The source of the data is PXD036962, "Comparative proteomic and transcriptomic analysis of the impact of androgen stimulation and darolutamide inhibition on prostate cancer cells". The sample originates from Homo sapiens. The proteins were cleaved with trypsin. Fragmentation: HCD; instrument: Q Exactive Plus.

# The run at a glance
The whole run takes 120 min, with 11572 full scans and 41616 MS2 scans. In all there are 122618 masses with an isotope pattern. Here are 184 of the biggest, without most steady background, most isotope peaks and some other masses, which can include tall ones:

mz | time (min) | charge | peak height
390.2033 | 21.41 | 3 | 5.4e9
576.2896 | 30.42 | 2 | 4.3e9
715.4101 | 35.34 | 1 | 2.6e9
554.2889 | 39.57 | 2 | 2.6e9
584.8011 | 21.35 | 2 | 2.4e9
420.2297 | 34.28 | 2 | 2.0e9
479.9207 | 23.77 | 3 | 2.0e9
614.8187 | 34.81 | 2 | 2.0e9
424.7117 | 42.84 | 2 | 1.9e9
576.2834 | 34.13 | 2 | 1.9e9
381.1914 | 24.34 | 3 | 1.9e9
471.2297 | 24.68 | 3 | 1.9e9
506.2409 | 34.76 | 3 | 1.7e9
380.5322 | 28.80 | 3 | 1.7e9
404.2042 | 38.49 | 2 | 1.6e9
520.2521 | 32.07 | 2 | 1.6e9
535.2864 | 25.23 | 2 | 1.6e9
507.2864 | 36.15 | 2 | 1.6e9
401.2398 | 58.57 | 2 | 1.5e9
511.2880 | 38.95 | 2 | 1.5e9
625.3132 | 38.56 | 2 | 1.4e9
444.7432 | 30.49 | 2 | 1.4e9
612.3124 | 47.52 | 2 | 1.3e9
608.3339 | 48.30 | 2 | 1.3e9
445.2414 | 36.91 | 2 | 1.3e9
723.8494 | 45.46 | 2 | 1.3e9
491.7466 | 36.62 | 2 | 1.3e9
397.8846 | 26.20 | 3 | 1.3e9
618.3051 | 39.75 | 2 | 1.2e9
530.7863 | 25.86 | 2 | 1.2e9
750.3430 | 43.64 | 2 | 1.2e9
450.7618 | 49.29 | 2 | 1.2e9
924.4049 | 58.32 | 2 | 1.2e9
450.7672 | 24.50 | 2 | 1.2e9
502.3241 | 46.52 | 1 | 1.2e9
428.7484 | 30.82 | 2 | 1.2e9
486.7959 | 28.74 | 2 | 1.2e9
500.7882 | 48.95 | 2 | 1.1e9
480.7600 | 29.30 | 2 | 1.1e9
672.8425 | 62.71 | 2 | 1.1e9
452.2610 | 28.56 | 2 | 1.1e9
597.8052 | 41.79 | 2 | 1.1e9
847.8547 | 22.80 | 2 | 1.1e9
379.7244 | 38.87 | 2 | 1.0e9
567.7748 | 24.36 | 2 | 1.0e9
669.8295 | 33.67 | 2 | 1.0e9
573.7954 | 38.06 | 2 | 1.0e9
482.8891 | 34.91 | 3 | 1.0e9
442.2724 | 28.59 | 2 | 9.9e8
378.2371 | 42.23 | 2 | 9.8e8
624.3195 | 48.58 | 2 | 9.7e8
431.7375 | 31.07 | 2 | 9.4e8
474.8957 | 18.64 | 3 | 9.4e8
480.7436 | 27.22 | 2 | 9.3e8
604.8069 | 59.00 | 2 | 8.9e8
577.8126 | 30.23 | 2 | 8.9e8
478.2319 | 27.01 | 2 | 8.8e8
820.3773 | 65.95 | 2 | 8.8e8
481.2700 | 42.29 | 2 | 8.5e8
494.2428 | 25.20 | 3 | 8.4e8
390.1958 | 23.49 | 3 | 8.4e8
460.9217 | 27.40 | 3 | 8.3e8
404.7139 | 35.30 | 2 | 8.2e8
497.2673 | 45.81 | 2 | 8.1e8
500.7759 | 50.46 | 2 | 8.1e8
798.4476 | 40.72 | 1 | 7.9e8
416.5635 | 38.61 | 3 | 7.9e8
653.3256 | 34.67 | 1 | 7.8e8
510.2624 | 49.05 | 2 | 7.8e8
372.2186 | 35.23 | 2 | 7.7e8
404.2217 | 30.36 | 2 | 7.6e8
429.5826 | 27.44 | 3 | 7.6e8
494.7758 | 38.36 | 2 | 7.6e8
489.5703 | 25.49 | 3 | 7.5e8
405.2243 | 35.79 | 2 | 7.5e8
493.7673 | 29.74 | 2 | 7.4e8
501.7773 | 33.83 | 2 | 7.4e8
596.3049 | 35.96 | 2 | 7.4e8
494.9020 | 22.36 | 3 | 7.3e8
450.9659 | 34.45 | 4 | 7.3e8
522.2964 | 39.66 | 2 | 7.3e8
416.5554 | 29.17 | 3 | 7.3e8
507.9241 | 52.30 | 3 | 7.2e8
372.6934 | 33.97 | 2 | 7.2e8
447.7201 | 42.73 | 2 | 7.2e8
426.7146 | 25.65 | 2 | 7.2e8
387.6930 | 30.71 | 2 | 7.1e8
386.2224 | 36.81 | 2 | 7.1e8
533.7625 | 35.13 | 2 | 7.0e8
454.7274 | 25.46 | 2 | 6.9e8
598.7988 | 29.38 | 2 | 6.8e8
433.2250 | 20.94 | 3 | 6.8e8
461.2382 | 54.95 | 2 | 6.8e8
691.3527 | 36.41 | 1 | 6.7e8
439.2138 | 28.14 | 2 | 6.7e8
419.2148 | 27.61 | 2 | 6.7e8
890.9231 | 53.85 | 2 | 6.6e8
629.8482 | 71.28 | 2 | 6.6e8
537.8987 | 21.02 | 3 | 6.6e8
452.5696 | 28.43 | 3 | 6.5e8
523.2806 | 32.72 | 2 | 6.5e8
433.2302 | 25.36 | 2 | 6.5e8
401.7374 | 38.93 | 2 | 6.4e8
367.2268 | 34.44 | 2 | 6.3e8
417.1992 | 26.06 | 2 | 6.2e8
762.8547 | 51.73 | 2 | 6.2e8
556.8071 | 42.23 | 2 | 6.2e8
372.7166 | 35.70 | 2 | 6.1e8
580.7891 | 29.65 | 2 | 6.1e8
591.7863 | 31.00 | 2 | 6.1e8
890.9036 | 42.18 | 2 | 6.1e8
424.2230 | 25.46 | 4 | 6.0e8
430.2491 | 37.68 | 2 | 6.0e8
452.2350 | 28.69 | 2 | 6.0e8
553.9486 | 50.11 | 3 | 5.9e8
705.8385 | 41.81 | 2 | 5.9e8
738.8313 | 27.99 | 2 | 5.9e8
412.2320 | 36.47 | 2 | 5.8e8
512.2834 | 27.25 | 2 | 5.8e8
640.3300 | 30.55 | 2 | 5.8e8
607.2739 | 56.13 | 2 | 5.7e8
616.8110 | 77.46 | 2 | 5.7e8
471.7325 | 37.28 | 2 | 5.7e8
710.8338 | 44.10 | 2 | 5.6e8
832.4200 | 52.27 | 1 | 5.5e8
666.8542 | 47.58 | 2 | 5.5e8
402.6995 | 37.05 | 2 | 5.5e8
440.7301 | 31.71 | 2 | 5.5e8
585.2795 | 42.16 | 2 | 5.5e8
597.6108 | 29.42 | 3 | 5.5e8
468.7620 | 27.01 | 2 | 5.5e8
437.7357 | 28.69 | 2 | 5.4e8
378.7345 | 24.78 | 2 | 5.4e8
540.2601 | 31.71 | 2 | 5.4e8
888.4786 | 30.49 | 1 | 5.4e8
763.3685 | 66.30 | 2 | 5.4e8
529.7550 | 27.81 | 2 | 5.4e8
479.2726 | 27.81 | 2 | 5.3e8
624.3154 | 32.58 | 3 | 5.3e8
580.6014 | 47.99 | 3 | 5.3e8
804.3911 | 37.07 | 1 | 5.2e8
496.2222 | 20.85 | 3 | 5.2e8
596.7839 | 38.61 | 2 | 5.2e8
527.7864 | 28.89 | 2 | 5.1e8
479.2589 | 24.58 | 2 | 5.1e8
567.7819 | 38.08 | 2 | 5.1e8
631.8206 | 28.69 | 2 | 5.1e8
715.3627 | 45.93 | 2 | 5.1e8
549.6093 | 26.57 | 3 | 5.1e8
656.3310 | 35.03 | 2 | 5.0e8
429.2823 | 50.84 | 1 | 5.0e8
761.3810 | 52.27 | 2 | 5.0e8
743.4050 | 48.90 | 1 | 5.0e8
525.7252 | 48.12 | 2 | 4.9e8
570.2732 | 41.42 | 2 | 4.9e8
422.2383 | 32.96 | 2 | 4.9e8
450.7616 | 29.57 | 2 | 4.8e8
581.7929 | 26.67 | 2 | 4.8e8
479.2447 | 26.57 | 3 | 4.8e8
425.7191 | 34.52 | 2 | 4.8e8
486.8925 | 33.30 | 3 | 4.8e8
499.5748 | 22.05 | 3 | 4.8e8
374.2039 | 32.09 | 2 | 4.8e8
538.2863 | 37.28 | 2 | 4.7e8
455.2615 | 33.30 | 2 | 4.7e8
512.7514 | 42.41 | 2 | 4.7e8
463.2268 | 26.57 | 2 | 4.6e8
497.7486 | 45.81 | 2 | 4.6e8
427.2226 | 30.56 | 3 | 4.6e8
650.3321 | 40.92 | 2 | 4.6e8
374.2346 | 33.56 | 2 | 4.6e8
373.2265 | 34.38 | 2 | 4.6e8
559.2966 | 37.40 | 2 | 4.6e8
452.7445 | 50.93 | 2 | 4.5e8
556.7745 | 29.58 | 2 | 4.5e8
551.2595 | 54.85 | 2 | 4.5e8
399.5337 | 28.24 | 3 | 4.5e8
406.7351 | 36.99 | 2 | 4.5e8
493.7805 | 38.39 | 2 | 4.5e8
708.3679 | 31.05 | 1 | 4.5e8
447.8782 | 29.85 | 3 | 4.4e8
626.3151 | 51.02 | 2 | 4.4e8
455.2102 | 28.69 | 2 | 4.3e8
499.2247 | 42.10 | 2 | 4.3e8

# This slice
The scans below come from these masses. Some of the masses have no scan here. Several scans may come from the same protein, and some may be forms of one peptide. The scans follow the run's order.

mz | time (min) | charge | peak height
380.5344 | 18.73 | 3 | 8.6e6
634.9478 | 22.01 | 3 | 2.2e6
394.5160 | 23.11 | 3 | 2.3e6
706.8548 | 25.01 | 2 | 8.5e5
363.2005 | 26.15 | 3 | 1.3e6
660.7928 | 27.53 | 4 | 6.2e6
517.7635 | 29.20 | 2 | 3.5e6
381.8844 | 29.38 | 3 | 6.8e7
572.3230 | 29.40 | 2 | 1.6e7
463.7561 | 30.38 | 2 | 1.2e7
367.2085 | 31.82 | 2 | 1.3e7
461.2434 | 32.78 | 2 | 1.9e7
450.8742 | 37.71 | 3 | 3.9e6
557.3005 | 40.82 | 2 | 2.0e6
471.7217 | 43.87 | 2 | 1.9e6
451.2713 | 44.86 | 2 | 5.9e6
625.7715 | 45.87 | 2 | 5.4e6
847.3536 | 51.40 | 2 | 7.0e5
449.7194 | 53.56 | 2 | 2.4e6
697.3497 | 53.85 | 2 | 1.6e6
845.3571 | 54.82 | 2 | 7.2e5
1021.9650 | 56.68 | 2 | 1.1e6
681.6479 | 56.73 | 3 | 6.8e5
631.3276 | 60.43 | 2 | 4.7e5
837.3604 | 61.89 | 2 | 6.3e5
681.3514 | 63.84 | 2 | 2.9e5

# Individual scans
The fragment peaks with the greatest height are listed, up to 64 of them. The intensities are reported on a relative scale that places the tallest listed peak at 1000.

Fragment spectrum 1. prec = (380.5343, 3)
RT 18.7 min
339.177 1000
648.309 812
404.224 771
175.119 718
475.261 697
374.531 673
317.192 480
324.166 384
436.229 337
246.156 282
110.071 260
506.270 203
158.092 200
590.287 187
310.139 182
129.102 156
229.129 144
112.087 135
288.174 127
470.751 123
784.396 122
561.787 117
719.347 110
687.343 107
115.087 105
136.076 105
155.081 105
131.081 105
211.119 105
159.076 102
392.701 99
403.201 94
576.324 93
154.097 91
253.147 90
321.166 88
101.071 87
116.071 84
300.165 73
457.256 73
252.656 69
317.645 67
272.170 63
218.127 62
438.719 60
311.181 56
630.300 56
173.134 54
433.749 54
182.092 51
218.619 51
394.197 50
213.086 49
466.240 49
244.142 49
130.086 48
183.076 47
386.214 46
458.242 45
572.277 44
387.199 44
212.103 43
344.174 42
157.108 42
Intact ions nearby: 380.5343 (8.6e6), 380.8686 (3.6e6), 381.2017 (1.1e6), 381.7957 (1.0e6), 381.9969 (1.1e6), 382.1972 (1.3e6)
ID: QARPPDASAAR, confident
Assigned peaks: 339.18 [b3-NH3] | 648.31 [b6-NH3] | 404.22 [y4] | 175.12 [y1] | 475.26 [y5] | 374.53 [p-H2O 3+] | 317.19 [y3] | 324.17 [b6-H2O 2+] | 436.23 [b4-NH3] | 246.16 [y2] | 506.27 [y10 2+] | 158.09 [y1-NH3] | 590.29 [y6] | 310.14 [internal PPD] | 229.13 [y2-NH3] | 112.09 [immonium R-NH3] | 470.75 [y9 2+] | 784.40 [y8] | 719.35 [b7-NH3] | 687.34 [y7] | 131.08 [internal AS-CO] | 159.08 [internal AS] | 392.70 [y8 2+] | 403.20 [b8-H2O 2+] | 101.07 [a1] | 300.17 [y3-NH3] | 457.26 [y5-H2O] | 218.13 [b4-H2O 2+] | 438.72 [b9-H2O 2+] | 182.09 [b2-H2O] | 218.62 [b4-NH3 2+] | 213.09 [internal PD] | 466.24 [internal RPPD] | 183.08 [b2-NH3] | 386.21 [y4-H2O] | 572.28 [y6-H2O] | 387.20 [y4-NH3] | 344.17 [y7 2+] | 157.11 [y1-H2O]

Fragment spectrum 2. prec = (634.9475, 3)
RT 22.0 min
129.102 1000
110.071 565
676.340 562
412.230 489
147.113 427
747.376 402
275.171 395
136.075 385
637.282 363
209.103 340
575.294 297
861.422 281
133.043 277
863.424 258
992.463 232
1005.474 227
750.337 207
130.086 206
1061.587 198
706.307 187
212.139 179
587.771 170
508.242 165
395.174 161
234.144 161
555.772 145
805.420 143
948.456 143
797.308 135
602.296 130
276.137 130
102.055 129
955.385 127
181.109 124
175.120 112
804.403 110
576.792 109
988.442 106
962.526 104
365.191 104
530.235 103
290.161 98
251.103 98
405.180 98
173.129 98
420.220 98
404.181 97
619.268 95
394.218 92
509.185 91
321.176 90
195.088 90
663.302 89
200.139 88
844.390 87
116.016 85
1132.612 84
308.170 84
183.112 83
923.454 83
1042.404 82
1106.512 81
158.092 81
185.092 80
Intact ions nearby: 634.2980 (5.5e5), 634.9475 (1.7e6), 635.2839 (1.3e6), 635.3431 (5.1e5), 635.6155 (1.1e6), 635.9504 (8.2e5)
ID: KTDYEC(+57.02)TGSNATYHGAK, confident
Assigned peaks: 129.10 [y1-H2O] | 110.07 [immonium H] | 676.34 [y6] | 412.23 [y4] | 147.11 [y1] | 747.38 [y7] | 275.17 [y3] | 136.08 [immonium Y] | 637.28 [b5] | 575.29 [y5] | 861.42 [y8] | 133.04 [immonium C(cam)] | 1005.47 [y10] | 130.09 [y1-NH3] | 212.14 [b2-H2O] | 508.24 [b4] | 948.46 [y9] | 797.31 [b6] | 102.06 [immonium E] | 955.39 [b8] | 988.44 [y10-NH3] | 365.19 [y7-H2O 2+] | 619.27 [b5-H2O] | 394.22 [y4-H2O] | 509.19 [internal TDYE] | 195.09 [internal HG] | 200.14 [y2-H2O] | 844.39 [y8-NH3] | 1042.40 [b9] | 1106.51 [y11]
Another precursor seems to contribute: M(+15.99)KELSQDSTGR (2+, m/z 634.30): 175.12 [y1] | 276.14 [b2] | 405.18 [b3] | 420.22 [y4] | 663.30 [y6] | 750.34 [y7] | 863.42 [y8] | 992.46 [y9]

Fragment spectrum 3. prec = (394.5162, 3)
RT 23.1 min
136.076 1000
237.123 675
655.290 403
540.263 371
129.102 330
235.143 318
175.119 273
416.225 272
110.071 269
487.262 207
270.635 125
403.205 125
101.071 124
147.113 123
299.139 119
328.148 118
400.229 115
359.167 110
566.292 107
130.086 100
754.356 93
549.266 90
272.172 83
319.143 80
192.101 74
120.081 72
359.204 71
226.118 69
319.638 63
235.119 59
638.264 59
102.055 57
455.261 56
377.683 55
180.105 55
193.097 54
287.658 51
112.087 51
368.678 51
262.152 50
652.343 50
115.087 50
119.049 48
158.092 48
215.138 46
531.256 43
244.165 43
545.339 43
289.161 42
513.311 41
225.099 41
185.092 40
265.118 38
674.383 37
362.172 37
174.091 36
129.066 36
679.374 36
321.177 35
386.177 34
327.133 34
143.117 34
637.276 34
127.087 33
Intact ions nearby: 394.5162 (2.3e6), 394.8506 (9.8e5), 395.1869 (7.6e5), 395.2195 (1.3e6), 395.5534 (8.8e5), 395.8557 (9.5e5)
ID: TYYVN(+0.98)HNNR, confident
Assigned peaks: 136.08 [immonium Y] | 237.12 [a2] | 655.29 [y5] | 540.26 [y4] | 175.12 [y1] | 110.07 [immonium H] | 270.64 [y4 2+] | 403.21 [y3] | 299.14 [internal YY-CO] | 328.15 [y5 2+] | 754.36 [y6] | 319.64 [y5-NH3 2+] | 638.26 [y5-NH3] | 377.68 [y6 2+] | 112.09 [immonium R-NH3] | 158.09 [y1-NH3] | 289.16 [y2] | 265.12 [b2] | 386.18 [y3-NH3] | 327.13 [internal YY]

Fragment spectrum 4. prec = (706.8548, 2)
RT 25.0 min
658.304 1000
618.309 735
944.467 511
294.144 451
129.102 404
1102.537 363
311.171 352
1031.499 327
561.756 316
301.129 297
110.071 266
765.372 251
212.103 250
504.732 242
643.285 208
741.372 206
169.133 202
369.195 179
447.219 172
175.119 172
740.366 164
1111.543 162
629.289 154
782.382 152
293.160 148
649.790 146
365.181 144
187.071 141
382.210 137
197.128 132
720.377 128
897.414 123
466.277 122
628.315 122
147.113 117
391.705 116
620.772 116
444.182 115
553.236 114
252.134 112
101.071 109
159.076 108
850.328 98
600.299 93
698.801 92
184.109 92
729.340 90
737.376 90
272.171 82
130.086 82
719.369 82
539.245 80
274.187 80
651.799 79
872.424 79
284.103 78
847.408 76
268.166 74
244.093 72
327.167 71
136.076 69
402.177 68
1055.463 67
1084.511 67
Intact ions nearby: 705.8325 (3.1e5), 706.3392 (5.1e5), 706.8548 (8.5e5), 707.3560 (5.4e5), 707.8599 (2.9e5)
ID: NPVASPTQPSGTEK, confident
Assigned peaks: 618.31 [y6] | 944.47 [y9] | 294.14 [b3-NH3] | 129.10 [y1-H2O] | 1102.54 [y11] | 311.17 [b3] | 1031.50 [y10] | 212.10 [b2] | 293.16 [b3-H2O] | 365.18 [b4-NH3] | 382.21 [b4] | 147.11 [y1] | 101.07 [immonium Q] | 600.30 [y6-H2O] | 184.11 [a2] | 729.34 [y7-NH3] | 130.09 [y1-NH3] | 847.41 [y8] | 268.17 [internal PVA] | 327.17 [internal PTQ]

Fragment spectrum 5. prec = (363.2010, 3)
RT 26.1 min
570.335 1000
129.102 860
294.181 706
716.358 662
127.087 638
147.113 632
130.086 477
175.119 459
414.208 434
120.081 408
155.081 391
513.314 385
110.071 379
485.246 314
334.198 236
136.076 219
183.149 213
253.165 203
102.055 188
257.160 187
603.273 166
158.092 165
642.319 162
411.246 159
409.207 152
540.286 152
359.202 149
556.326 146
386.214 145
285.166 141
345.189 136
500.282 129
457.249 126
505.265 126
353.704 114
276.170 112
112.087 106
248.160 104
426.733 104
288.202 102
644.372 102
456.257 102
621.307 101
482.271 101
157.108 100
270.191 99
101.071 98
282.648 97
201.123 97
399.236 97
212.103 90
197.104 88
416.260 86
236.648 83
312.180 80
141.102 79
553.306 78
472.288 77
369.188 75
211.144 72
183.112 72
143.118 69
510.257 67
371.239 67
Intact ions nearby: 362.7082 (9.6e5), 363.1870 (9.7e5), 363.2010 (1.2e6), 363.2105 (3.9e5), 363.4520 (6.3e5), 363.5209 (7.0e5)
ID: QKAQDTLQR, tentative
Assigned peaks: 175.12 [y1] | 120.08 [b2-H2O 2+] | 257.16 [b2] | 158.09 [y1-NH3] | 285.17 [y2-H2O] | 500.28 [y4-NH3] | 112.09 [immonium R-NH3] | 456.26 [b4] | 157.11 [y1-H2O] | 101.07 [a1] | 399.24 [y3-NH3] | 416.26 [y3]

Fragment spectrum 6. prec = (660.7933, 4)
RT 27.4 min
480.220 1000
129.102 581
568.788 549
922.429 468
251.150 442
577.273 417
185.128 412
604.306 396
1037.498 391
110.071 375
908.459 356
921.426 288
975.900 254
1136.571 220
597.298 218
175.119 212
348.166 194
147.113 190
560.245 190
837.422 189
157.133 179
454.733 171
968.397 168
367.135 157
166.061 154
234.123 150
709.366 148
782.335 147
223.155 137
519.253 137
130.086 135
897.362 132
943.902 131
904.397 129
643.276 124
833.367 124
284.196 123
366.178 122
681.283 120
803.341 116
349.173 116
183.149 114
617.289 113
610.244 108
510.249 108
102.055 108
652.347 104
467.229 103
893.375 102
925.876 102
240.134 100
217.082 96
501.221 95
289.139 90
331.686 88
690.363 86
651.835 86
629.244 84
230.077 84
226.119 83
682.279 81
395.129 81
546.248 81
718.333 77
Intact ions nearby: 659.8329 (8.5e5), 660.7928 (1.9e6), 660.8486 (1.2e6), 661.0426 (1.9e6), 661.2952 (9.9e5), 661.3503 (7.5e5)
ID: LHDNPLTDENKEHEADTANM(+15.99)SDK, confident
Assigned peaks: 480.22 [b4] | 129.10 [y1-H2O] | 251.15 [b2] | 577.27 [b5] | 110.07 [immonium H] | 975.90 [y17 2+] | 348.17 [b3-H2O] | 147.11 [y1] | 560.25 [b5-NH3] | 968.40 [y9] | 367.14 [internal HDN] | 782.34 [y7] | 223.16 [a2] | 130.09 [y1-NH3] | 897.36 [y8] | 943.90 [y17-CH4SO 2+] | 904.40 [y9-CH4SO] | 833.37 [y8-CH4SO] | 366.18 [b3] | 681.28 [y6] | 803.34 [y14 2+] | 349.17 [y3] | 617.29 [y6-CH4SO] | 610.24 [y5] | 102.06 [immonium E] | 289.14 [b5 2+] | 690.36 [b6] | 682.28 [y12 2+] | 546.25 [y5-CH4SO] | 718.33 [y7-CH4SO]
Another precursor seems to contribute: IAVEAQNKYER (2+, m/z 660.85): 175.12 [y1] | 185.13 [b2] | 284.20 [b3] | 709.37 [y5] | 837.42 [y6] | 908.46 [y7] | 1037.50 [y8] | 1136.57 [y9]

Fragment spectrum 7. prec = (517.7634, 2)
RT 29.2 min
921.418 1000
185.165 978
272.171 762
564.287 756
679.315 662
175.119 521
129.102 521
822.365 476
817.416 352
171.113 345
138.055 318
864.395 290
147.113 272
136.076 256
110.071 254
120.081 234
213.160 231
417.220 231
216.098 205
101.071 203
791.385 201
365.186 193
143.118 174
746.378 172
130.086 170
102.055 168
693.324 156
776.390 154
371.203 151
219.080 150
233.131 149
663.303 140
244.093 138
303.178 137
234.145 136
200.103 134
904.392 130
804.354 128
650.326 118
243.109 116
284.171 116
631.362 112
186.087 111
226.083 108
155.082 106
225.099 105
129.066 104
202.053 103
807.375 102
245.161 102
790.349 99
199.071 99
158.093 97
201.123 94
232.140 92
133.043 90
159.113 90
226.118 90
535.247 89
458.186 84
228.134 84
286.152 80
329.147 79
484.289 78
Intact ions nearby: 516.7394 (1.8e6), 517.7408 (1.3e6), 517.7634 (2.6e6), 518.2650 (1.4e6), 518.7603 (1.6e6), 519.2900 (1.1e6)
ID: LVEEAQMSK, confident
Assigned peaks: 185.17 [a2] | 129.10 [y1-H2O] | 822.37 [y7] | 147.11 [y1] | 213.16 [b2] | 101.07 [immonium Q] | 365.19 [y3] | 130.09 [y1-NH3] | 102.06 [immonium E] | 693.32 [y6] | 234.15 [y2] | 804.35 [y7-H2O] | 458.19 [internal EEAQ] | 329.15 [internal EAQ]
Another precursor seems to contribute: LGGQDFNQR (2+, m/z 517.76): 171.11 [b2] | 175.12 [y1] | 228.13 [b3] | 303.18 [y2] | 417.22 [y3] | 564.29 [y4] | 679.32 [y5] | 807.38 [y6] | 864.40 [y7] | 921.42 [y8]

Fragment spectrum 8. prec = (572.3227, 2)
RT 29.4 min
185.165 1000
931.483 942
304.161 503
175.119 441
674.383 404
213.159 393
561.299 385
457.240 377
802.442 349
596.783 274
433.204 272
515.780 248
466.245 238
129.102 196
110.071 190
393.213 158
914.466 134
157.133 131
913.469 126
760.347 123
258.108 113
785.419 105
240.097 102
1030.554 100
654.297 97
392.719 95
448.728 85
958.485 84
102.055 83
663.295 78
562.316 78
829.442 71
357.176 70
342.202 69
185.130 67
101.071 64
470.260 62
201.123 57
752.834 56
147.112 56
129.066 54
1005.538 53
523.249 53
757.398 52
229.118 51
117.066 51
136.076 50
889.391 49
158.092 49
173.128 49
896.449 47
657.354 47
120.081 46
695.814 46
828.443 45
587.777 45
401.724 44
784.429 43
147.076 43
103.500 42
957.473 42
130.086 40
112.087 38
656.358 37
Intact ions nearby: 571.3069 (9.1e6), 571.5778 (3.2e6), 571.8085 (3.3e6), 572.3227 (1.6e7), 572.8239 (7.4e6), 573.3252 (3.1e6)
ID: LVEQLKEER, confident
Assigned peaks: 185.17 [a2] | 931.48 [y7] | 304.16 [y2] | 175.12 [y1] | 674.38 [y5] | 213.16 [b2] | 561.30 [y4] | 457.24 [y7-H2O 2+] | 802.44 [y6] | 433.20 [y3] | 515.78 [y8 2+] | 466.25 [y7 2+] | 393.21 [y6-NH3 2+] | 914.47 [y7-NH3] | 913.47 [y7-H2O] | 258.11 [internal EQ] | 785.42 [y6-NH3] | 240.10 [internal EQ-H2O] | 1030.55 [y8] | 392.72 [y6-H2O 2+] | 102.06 [immonium E] | 357.18 [internal VEQ] | 342.20 [b3] | 101.07 [immonium Q] | 470.26 [b4] | 201.12 [internal VE-CO] | 229.12 [internal VE] | 158.09 [y1-NH3] | 657.35 [y5-NH3] | 401.72 [y6 2+] | 784.43 [y6-H2O] | 112.09 [immonium R-NH3]

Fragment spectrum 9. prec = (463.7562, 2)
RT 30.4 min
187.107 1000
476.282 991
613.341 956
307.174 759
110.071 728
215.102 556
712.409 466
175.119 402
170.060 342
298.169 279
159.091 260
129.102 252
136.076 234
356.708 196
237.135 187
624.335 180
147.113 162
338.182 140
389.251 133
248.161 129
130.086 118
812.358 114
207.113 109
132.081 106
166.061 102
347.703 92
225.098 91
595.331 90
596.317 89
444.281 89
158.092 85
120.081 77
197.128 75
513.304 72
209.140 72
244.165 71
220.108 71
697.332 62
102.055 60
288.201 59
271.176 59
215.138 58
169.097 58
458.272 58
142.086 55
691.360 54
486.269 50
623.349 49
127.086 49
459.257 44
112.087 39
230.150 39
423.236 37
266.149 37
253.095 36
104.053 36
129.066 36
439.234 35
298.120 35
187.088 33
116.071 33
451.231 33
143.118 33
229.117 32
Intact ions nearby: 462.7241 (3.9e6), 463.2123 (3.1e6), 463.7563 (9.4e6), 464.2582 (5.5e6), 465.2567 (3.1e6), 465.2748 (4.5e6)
ID: DVVHSTLR, confident
Assigned peaks: 187.11 [a2] | 476.28 [y4] | 613.34 [y5] | 307.17 [y5 2+] | 110.07 [immonium H] | 215.10 [b2] | 712.41 [y6] | 175.12 [y1] | 298.17 [y5-H2O 2+] | 356.71 [y6 2+] | 237.14 [internal VH] | 389.25 [y3] | 347.70 [y6-H2O 2+] | 225.10 [internal HS] | 595.33 [y5-H2O] | 596.32 [y5-NH3] | 158.09 [y1-NH3] | 197.13 [internal TL-H2O] | 209.14 [internal VH-CO] | 288.20 [y2] | 271.18 [y2-NH3] | 215.14 [internal TL] | 458.27 [y4-H2O] | 459.26 [y4-NH3] | 112.09 [immonium R-NH3] | 423.24 [a4] | 451.23 [b4]

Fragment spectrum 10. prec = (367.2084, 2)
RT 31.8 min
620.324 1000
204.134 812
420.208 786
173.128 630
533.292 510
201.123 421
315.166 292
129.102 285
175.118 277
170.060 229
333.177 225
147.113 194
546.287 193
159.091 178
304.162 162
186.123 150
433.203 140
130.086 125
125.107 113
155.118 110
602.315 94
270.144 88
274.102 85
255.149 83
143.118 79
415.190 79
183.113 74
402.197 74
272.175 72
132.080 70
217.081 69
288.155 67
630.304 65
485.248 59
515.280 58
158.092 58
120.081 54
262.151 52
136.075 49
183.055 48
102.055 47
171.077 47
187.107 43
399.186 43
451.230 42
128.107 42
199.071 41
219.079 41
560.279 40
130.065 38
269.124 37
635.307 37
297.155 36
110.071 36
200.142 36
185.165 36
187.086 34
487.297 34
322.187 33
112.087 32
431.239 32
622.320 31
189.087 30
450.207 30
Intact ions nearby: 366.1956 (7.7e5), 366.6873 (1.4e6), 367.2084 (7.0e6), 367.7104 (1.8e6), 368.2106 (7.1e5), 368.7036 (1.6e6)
ID: LSLSEGK, confident
Assigned peaks: 620.32 [y6] | 204.13 [y2] | 420.21 [y4] | 173.13 [a2] | 533.29 [y5] | 201.12 [b2] | 315.17 [y3-H2O] | 129.10 [y1-H2O] | 333.18 [y3] | 147.11 [y1] | 186.12 [y2-H2O] | 130.09 [y1-NH3] | 602.32 [y6-H2O] | 270.14 [internal SLS-H2O] | 274.10 [internal SEG] | 183.11 [b2-H2O] | 402.20 [y4-H2O] | 217.08 [internal SE] | 288.16 [internal SLS] | 515.28 [y5-H2O] | 102.06 [immonium E] | 187.11 [y2-NH3] | 199.07 [internal SE-H2O] | 189.09 [internal SE-CO]

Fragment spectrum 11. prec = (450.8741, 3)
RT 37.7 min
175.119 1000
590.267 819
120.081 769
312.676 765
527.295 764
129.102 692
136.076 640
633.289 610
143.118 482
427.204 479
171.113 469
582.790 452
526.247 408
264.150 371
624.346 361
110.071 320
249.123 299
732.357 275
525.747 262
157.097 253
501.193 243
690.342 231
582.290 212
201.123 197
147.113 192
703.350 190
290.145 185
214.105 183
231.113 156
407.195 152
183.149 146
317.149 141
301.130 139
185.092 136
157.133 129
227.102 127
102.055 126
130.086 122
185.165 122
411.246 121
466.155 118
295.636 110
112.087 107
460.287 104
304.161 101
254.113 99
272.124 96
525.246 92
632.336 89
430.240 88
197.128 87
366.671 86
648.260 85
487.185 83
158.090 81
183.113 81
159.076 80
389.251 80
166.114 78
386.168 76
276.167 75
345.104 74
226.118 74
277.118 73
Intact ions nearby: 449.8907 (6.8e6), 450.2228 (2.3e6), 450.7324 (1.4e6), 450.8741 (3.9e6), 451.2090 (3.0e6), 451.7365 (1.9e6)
ID: (+27.99)-KDNDFIYHDR, leaning
Assigned peaks: 175.12 [y1] | 590.27 [y4] | 120.08 [immonium F] | 129.10 [a1] | 136.08 [immonium Y] | 427.20 [y3] | 110.07 [immonium H] | 157.10 [b1] | 501.19 [b4] | 703.35 [y5] | 290.15 [y2] | 214.11 [y3 2+] | 295.64 [y4 2+] | 112.09 [immonium R-NH3] | 254.11 [b2-H2O] | 272.12 [b2] | 648.26 [b5] | 158.09 [y1-NH3] | 386.17 [b3] | 345.10 [internal DND]

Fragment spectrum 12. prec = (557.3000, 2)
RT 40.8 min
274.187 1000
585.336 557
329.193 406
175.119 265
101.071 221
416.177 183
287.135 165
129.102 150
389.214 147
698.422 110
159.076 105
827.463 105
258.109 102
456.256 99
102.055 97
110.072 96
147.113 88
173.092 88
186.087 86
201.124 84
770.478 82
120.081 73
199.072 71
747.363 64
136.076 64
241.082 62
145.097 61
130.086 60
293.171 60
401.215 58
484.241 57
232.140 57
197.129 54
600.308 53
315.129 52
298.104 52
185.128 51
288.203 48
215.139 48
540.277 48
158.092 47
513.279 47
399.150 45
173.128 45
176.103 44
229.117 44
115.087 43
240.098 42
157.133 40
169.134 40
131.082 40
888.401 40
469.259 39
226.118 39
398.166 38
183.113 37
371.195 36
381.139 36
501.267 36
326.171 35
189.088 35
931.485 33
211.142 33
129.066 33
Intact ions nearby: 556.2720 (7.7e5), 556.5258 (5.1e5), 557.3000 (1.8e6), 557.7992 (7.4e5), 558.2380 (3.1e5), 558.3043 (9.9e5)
ID: TGQEIPVN(+0.98)VR, confident
Assigned peaks: 274.19 [y2] | 585.34 [y5] | 175.12 [y1] | 101.07 [immonium Q] | 416.18 [b4] | 287.14 [b3] | 389.21 [y3] | 698.42 [y6] | 159.08 [b2] | 827.46 [y7] | 258.11 [internal QE] | 102.06 [immonium E] | 186.09 [internal GQ] | 293.17 [y5 2+] | 197.13 [internal PV] | 315.13 [internal GQE] | 158.09 [y1-NH3] | 399.15 [b4-NH3] | 240.10 [internal QE-H2O] | 169.13 [internal PV-CO] | 131.08 [a2] | 469.26 [y8-H2O 2+] | 398.17 [b4-H2O] | 371.20 [internal QEI] | 211.14 [internal IP]

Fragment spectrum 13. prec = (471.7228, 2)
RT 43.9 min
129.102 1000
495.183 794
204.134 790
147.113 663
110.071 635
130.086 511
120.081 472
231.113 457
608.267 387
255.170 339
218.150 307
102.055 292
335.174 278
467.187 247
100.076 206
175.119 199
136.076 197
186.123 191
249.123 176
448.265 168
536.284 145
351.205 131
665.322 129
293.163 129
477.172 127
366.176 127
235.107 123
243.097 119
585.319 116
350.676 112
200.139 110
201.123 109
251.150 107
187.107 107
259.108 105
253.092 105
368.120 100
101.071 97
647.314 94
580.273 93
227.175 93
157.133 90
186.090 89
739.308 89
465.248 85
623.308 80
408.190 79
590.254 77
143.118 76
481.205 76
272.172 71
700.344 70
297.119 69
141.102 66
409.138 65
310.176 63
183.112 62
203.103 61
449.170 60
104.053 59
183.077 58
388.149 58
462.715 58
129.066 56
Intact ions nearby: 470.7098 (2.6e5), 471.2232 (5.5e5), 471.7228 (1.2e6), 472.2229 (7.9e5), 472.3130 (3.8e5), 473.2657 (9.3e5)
ID: (+27.99)-VDDHLMGK, fairly confident
Assigned peaks: 129.10 [y1-H2O] | 495.18 [b4] | 204.13 [y2] | 147.11 [y1] | 110.07 [immonium H] | 130.09 [y1-NH3] | 608.27 [b5] | 335.17 [y3] | 467.19 [a4] | 100.08 [a1] | 186.12 [y2-H2O] | 293.16 [y5 2+] | 477.17 [b4-H2O] | 366.18 [internal DHL] | 243.10 [b2] | 585.32 [y5] | 350.68 [y6 2+] | 251.15 [internal HL] | 187.11 [y2-NH3] | 253.09 [internal DH] | 368.12 [internal DDH] | 580.27 [a5] | 739.31 [b6] | 408.19 [y7 2+] | 590.25 [b5-H2O] | 481.21 [internal DDHL] | 700.34 [y6] | 104.05 [immonium M] | 462.72 [p-H2O 2+]

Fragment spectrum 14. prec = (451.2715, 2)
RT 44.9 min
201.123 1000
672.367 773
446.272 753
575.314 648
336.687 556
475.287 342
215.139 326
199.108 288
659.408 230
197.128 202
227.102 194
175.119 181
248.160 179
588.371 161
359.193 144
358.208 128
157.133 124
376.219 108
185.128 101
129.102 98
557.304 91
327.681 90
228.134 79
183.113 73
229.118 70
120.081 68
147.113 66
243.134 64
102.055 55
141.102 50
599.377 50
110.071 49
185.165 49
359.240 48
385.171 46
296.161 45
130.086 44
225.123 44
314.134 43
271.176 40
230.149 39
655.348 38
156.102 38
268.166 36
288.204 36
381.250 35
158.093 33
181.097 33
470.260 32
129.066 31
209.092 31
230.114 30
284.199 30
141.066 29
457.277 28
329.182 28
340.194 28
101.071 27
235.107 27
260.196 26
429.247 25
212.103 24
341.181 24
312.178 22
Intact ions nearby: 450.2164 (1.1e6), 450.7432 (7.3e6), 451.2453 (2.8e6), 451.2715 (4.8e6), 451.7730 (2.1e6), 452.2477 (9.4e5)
ID: ELALVQTK, confident
Assigned peaks: 475.29 [y4] | 215.14 [a2] | 659.41 [y6] | 248.16 [y2] | 588.37 [y5] | 359.19 [y3-NH3] | 358.21 [y3-H2O] | 376.22 [y3] | 129.10 [y1-H2O] | 147.11 [y1] | 243.13 [b2] | 102.06 [a1] | 296.16 [b3-H2O] | 130.09 [y1-NH3] | 225.12 [b2-H2O] | 230.15 [y2-H2O] | 284.20 [internal ALV] | 457.28 [y4-H2O] | 329.18 [internal VQT] | 101.07 [immonium Q]

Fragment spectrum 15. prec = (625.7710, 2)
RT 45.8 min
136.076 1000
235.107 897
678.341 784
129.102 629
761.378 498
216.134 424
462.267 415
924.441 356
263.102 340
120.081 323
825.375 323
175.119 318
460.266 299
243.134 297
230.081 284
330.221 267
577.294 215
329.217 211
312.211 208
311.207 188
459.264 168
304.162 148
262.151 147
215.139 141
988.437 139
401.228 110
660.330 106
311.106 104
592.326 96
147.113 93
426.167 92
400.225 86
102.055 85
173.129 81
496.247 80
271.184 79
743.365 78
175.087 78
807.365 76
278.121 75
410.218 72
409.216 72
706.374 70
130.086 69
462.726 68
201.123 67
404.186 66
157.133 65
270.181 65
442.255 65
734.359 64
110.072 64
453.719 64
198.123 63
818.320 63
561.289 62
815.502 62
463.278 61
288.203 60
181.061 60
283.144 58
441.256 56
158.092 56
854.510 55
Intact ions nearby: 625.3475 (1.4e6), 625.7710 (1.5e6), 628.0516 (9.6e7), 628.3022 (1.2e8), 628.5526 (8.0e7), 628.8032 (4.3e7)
ID: DFYM(+15.99)TDSISR, confident
Assigned peaks: 136.08 [immonium Y] | 235.11 [a2] | 678.34 [y6] | 761.38 [y7-CH4SO] | 462.27 [y4] | 924.44 [y8-CH4SO] | 263.10 [b2] | 120.08 [immonium F] | 825.38 [y7] | 175.12 [y1] | 577.29 [y5] | 262.15 [y2] | 988.44 [y8] | 660.33 [y6-H2O] | 311.11 [internal YM(+15.99)] | 426.17 [b3] | 173.13 [internal SI-CO] | 807.37 [y7-H2O] | 201.12 [internal SI] | 404.19 [y7-H2O 2+] | 158.09 [y1-NH3]

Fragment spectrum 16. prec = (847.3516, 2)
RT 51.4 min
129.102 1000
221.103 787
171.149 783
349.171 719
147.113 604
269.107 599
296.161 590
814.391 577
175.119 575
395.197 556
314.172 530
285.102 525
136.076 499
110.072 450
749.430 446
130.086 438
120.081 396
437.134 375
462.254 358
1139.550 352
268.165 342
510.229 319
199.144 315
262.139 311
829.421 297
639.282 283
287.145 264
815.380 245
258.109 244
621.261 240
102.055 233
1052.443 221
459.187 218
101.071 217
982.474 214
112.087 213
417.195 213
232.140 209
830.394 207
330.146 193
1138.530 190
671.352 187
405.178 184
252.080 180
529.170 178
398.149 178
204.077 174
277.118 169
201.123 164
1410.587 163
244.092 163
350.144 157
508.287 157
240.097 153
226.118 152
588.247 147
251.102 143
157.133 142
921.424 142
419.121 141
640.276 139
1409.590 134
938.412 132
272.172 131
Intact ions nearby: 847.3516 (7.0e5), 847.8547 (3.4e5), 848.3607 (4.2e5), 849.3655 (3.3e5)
ID: M(+15.99)HEDINEEW(+31.99)ISDK, fairly confident
Assigned peaks: 129.10 [y1-H2O] | 221.10 [b2-CH4SO] | 349.17 [y3] | 147.11 [y1] | 285.10 [b2] | 110.07 [immonium H] | 130.09 [y1-NH3] | 462.25 [y4] | 262.14 [y2] | 102.06 [immonium E] | 1052.44 [y8] | 529.17 [b4] | 1410.59 [y11 13C] | 350.14 [b3-CH4SO] | 1409.59 [y11] | 938.41 [y7]

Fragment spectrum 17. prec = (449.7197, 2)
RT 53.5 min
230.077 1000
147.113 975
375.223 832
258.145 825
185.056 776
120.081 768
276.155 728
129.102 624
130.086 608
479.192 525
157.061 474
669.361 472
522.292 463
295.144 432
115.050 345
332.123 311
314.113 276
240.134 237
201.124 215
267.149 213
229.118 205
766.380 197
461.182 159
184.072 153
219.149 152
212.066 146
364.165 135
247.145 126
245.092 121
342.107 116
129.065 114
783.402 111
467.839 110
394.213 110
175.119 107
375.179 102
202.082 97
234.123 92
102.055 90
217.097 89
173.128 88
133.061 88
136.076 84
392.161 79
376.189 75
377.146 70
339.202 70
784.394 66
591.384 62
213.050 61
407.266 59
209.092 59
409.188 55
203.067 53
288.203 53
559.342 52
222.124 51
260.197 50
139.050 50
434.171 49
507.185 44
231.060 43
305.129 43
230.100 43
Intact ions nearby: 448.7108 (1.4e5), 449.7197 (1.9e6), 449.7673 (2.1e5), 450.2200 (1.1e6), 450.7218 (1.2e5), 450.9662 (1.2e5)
ID: N(+0.98)NFFVEK, tentative; alternatively NN(+0.98)FFVEK, doubtful
The doubt is over which residue is modified.
Assigned peaks, taking the likeliest candidate: 230.08 [b2] | 147.11 [y1] | 375.22 [y3] | 258.15 [y2-H2O] | 120.08 [immonium F] | 276.16 [y2] | 129.10 [y1-H2O] | 130.09 [y1-NH3] | 669.36 [y5] | 522.29 [y4] | 295.14 [internal FF] | 201.12 [internal VE-CO] | 267.15 [internal FF-CO] | 229.12 [internal VE] | 766.38 [y6-NH3] | 219.15 [internal FV-CO] | 212.07 [b2-H2O] | 247.15 [internal FV] | 783.40 [y6] | 394.21 [internal FFV] | 202.08 [a2] | 102.06 [immonium E] | 376.19 [internal FVE] | 377.15 [b3] | 213.05 [b2-NH3] | 409.19 [internal NFF] | 507.19 [b4-NH3]

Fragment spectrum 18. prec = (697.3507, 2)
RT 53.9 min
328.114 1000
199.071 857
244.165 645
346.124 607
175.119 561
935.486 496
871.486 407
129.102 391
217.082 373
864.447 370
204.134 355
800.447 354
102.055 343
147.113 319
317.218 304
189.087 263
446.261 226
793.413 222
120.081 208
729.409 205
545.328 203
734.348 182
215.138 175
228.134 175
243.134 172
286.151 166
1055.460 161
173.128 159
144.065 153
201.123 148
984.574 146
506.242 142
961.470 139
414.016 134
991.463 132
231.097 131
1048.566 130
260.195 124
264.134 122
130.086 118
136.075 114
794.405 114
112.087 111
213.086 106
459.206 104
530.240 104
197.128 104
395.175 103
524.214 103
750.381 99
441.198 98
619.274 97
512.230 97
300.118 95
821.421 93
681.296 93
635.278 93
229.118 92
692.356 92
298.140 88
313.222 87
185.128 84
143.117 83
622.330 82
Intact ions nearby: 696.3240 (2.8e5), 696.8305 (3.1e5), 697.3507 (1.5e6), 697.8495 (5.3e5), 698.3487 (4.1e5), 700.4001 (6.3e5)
ID: DTELAATM(+15.99)VELGK, confident
Assigned peaks: 328.11 [b3-H2O] | 199.07 [b2-H2O] | 346.12 [b3] | 935.49 [y9] | 871.49 [y9-CH4SO] | 129.10 [y1-H2O] | 217.08 [b2] | 864.45 [y8] | 204.13 [y2] | 800.45 [y8-CH4SO] | 102.06 [immonium E] | 147.11 [y1] | 317.22 [y3] | 189.09 [a2] | 446.26 [y4] | 793.41 [y7] | 729.41 [y7-CH4SO] | 545.33 [y5] | 215.14 [internal EL-CO] | 243.13 [internal EL] | 201.12 [internal VE-CO] | 984.57 [y10-CH4SO] | 231.10 [internal TE] | 1048.57 [y10] | 130.09 [y1-NH3] | 213.09 [internal TE-H2O] | 459.21 [b4] | 530.24 [b5] | 441.20 [b4-H2O] | 512.23 [b5-H2O] | 229.12 [internal VE] | 185.13 [internal LA]

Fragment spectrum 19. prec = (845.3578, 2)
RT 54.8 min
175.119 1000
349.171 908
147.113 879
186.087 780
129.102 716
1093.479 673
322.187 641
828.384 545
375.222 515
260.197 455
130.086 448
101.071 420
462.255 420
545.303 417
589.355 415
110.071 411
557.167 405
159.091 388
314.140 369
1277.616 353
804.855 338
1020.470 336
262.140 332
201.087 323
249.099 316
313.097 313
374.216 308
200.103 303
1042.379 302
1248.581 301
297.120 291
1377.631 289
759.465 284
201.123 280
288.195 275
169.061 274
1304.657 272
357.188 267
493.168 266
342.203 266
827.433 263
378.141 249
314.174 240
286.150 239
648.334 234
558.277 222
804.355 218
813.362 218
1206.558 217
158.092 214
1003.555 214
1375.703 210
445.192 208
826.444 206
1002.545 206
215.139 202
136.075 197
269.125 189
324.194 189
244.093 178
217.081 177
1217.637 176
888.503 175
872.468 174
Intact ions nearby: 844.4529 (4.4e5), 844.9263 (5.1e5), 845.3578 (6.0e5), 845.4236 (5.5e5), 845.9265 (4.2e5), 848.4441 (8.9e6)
Relative to scan 16, the neutral mass is about 3.99 Da lighter. The peaks in common include that scan's y1, y2, y3 and y4.
ID: (+27.99)-M(+15.99)HEDINEEWISDK, leaning
Assigned peaks: 349.17 [y3] | 147.11 [y1] | 129.10 [y1-H2O] | 130.09 [y1-NH3] | 462.26 [y4] | 110.07 [immonium H] | 557.17 [b4] | 159.09 [immonium W] | 1020.47 [y8] | 262.14 [y2] | 249.10 [b2-CH4SO] | 313.10 [b2] | 1042.38 [b8] | 1248.58 [y10] | 1377.63 [y11] | 493.17 [b4-CH4SO] | 378.14 [b3-CH4SO] | 648.33 [y5] | 558.28 [y9-H2O 2+] | 813.36 [p-CH4SO 2+]

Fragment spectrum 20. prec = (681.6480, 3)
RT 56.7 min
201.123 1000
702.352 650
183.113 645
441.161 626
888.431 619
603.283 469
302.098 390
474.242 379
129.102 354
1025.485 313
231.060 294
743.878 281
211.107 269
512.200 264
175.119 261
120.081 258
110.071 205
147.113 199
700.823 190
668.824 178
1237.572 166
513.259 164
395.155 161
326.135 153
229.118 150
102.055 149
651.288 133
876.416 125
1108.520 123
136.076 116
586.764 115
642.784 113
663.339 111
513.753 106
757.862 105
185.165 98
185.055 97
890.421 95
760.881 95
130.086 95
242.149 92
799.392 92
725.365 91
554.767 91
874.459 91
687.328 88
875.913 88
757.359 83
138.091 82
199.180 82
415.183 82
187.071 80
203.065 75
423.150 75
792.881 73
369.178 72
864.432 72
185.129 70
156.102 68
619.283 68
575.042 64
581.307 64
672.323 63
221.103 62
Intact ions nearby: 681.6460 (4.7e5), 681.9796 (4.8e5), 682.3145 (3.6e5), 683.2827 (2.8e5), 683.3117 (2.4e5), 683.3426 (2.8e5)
ID: EVDDALVEM(+15.99)HWVEGQNR, confident
Assigned peaks: 201.12 [a2] | 702.35 [y6] | 441.16 [b4-H2O] | 888.43 [y7] | 603.28 [y5] | 302.10 [internal DDA] | 474.24 [y4] | 1025.49 [y8] | 231.06 [internal DD] | 211.11 [b2-H2O] | 512.20 [b5-H2O] | 175.12 [y1] | 110.07 [immonium H] | 700.82 [y11 2+] | 668.82 [y11-CH4SO 2+] | 1237.57 [y10-CH4SO] | 326.14 [b3-H2O] | 229.12 [b2] | 102.06 [a1] | 651.29 [y10 2+] | 1108.52 [y9-CH4SO] | 586.76 [y9 2+] | 757.86 [y12 2+ 13C] | 760.88 [y13-CH4SO 2+] | 725.37 [y12-CH4SO 2+] | 554.77 [y9-CH4SO 2+] | 757.36 [y12 2+] | 415.18 [internal DDAL] | 187.07 [internal DA] | 203.07 [internal DD-CO] | 792.88 [y13 2+] | 185.13 [internal AL]

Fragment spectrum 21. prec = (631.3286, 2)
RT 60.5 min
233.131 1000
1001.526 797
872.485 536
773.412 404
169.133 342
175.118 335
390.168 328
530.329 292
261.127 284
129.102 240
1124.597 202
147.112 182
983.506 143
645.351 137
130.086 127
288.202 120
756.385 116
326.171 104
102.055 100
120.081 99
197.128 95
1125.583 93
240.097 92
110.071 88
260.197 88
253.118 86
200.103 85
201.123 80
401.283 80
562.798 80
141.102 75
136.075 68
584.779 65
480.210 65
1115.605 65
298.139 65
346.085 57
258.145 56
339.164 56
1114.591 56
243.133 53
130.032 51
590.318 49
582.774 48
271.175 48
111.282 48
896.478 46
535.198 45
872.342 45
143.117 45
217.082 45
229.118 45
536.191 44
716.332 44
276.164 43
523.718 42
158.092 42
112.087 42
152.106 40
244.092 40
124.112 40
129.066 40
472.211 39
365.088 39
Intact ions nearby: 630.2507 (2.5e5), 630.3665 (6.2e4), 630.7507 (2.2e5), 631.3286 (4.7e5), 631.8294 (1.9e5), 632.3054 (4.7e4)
ID: M(+15.99)IEVQDELLR, confident
Assigned peaks: 233.13 [a2] | 1001.53 [y8] | 872.49 [y7] | 773.41 [y6] | 175.12 [y1] | 390.17 [b3] | 530.33 [y4] | 261.13 [b2] | 983.51 [y8-H2O] | 645.35 [y5] | 288.20 [y2] | 756.39 [y6-NH3] | 326.17 [b3-CH4SO] | 102.06 [immonium E] | 197.13 [b2-CH4SO] | 201.12 [internal EV-CO] | 401.28 [y3] | 243.13 [internal IE] | 271.18 [y2-NH3] | 229.12 [internal EV] | 158.09 [y1-NH3] | 112.09 [immonium R-NH3] | 244.09 [internal QD]

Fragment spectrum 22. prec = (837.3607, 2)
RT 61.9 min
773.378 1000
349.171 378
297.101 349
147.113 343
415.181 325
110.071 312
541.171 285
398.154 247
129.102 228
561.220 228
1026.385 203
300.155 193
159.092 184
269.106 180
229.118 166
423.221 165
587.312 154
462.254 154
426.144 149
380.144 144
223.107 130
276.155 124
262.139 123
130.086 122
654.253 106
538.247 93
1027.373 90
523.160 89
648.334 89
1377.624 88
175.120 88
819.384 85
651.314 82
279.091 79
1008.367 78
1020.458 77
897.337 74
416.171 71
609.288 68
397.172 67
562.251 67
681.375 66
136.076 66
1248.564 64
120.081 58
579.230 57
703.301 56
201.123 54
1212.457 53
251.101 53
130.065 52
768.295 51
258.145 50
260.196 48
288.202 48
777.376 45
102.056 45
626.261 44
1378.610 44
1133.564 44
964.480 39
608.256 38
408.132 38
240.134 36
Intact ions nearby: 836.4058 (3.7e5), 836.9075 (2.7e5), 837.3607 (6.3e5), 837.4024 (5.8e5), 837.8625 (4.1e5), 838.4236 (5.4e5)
Relative to scan 16, the neutral mass is about 19.98 Da lighter. The peaks in common include that scan's y1, y2, y3 and y4.
ID: (+27.99)-MHEDINEEWISDK, fairly confident
Assigned peaks: 349.17 [y3] | 297.10 [b2] | 147.11 [y1] | 110.07 [immonium H] | 541.17 [b4] | 398.15 [a3] | 129.10 [y1-H2O] | 1026.39 [b8] | 159.09 [immonium W] | 269.11 [a2] | 229.12 [internal DI] | 462.25 [y4] | 426.14 [b3] | 262.14 [y2] | 130.09 [y1-NH3] | 654.25 [b5] | 523.16 [b4-H2O] | 648.33 [y5] | 1377.62 [y11] | 279.09 [b2-H2O] | 1008.37 [b8-H2O] | 1020.46 [y8] | 897.34 [b7] | 1248.56 [y10] | 201.12 [internal IS] | 1212.46 [b9] | 768.30 [b6] | 777.38 [y6] | 102.06 [immonium E] | 626.26 [a5] | 408.13 [b3-H2O]

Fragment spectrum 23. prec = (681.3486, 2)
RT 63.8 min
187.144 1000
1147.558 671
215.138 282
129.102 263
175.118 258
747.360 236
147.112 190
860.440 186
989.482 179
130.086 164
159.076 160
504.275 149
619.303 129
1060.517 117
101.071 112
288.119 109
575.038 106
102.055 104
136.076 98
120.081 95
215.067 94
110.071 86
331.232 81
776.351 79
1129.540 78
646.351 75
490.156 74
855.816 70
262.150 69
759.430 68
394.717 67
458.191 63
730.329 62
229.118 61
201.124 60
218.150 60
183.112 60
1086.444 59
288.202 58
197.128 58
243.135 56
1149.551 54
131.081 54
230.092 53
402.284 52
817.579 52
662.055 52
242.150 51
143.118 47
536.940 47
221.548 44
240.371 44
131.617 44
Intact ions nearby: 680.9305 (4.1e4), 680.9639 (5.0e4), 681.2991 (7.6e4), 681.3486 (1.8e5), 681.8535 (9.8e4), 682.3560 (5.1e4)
ID: TISAEIQDELSR, confident
Assigned peaks: 187.14 [a2] | 1147.56 [y10] | 215.14 [b2] | 175.12 [y1] | 747.36 [y6] | 860.44 [y7] | 989.48 [y8] | 159.08 [internal SA] | 504.28 [y4] | 619.30 [y5] | 1060.52 [y9] | 101.07 [immonium Q] | 288.12 [internal SAE] | 102.06 [immonium E] | 1129.54 [y10-H2O] | 262.15 [y2] | 730.33 [y6-NH3] | 201.12 [internal IS] | 183.11 [internal IS-H2O] | 197.13 [b2-H2O] | 243.14 [internal EI] | 131.08 [internal SA-CO] | 242.15 [internal IQ]

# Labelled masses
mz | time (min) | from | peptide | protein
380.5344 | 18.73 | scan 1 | QARPPDASAAR | WIZ
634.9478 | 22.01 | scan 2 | KTDYEC(+57.02)TGSNATYHGAK | CTNND2
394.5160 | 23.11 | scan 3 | TYYVN(+0.98)HNNR | NEDD4L
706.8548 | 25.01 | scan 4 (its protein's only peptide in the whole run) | NPVASPTQPSGTEK | TBX1 (rests on one peptide)
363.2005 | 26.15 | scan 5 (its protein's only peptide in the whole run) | QKAQDTLQR (only a guess) | CEBPG, if the peptide is right (rests on one peptide)
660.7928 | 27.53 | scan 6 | LHDNPLTDENKEHEADTANM(+15.99)SDK | NAA15
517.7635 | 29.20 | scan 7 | LVEEAQMSK | ATP7B
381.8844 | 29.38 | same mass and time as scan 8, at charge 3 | LVEQLKEER | LUC7L3
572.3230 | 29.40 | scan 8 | LVEQLKEER | LUC7L3
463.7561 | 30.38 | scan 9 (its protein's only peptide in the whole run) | DVVHSTLR | TRMT10A (rests on one peptide)
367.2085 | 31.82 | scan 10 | LSLSEGK | GLYR1
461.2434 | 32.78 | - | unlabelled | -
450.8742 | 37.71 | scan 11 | (+27.99)-KDNDFIYHDR (uncertain) | PDCD6IP, if the peptide is right
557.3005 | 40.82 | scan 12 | TGQEIPVN(+0.98)VR | CNDP2
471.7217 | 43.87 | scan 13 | (+27.99)-VDDHLMGK | LUC7L3
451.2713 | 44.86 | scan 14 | ELALVQTK | NEDD4L
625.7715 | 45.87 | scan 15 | DFYM(+15.99)TDSISR | NDUFS1
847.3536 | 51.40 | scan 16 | M(+15.99)HEDINEEW(+31.99)ISDK | NDUFS1
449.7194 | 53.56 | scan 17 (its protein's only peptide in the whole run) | N(+0.98)NFFVEK (site uncertain) | USP39 (rests on one peptide)
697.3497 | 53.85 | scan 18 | DTELAATM(+15.99)VELGK | GIPC1
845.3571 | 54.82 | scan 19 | (+27.99)-M(+15.99)HEDINEEWISDK (uncertain) | NDUFS1, if the peptide is right
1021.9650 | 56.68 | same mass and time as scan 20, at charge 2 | EVDDALVEM(+15.99)HWVEGQNR | METTL16
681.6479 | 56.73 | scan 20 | EVDDALVEM(+15.99)HWVEGQNR | METTL16
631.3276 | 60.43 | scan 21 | M(+15.99)IEVQDELLR | CENPU
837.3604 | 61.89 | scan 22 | (+27.99)-MHEDINEEWISDK | NDUFS1
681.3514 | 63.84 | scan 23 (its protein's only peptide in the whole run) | TISAEIQDELSR | KIAA0586 (rests on one peptide)

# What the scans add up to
- Scans 3 and 14: 2 peptides of E3 ubiquitin-protein ligase NEDD4-like (NEDD4L, Q96PU5). These scans cover residues 57-64 and 209-217 of its 975 residues.
- Scans 8 and 13: 2 peptides of Luc7-like protein 3 (LUC7L3, O95232). These scans cover residues 161-169 and 208-215 of its 432 residues.
- Scans 15, 16 and 22: 2 peptides of NADH-ubiquinone oxidoreductase 75 kDa subunit, mitochondrial (NDUFS1, P28331). These scans cover residues 277-289 and 693-702 of its 727 residues. Scan 19 may belong here too.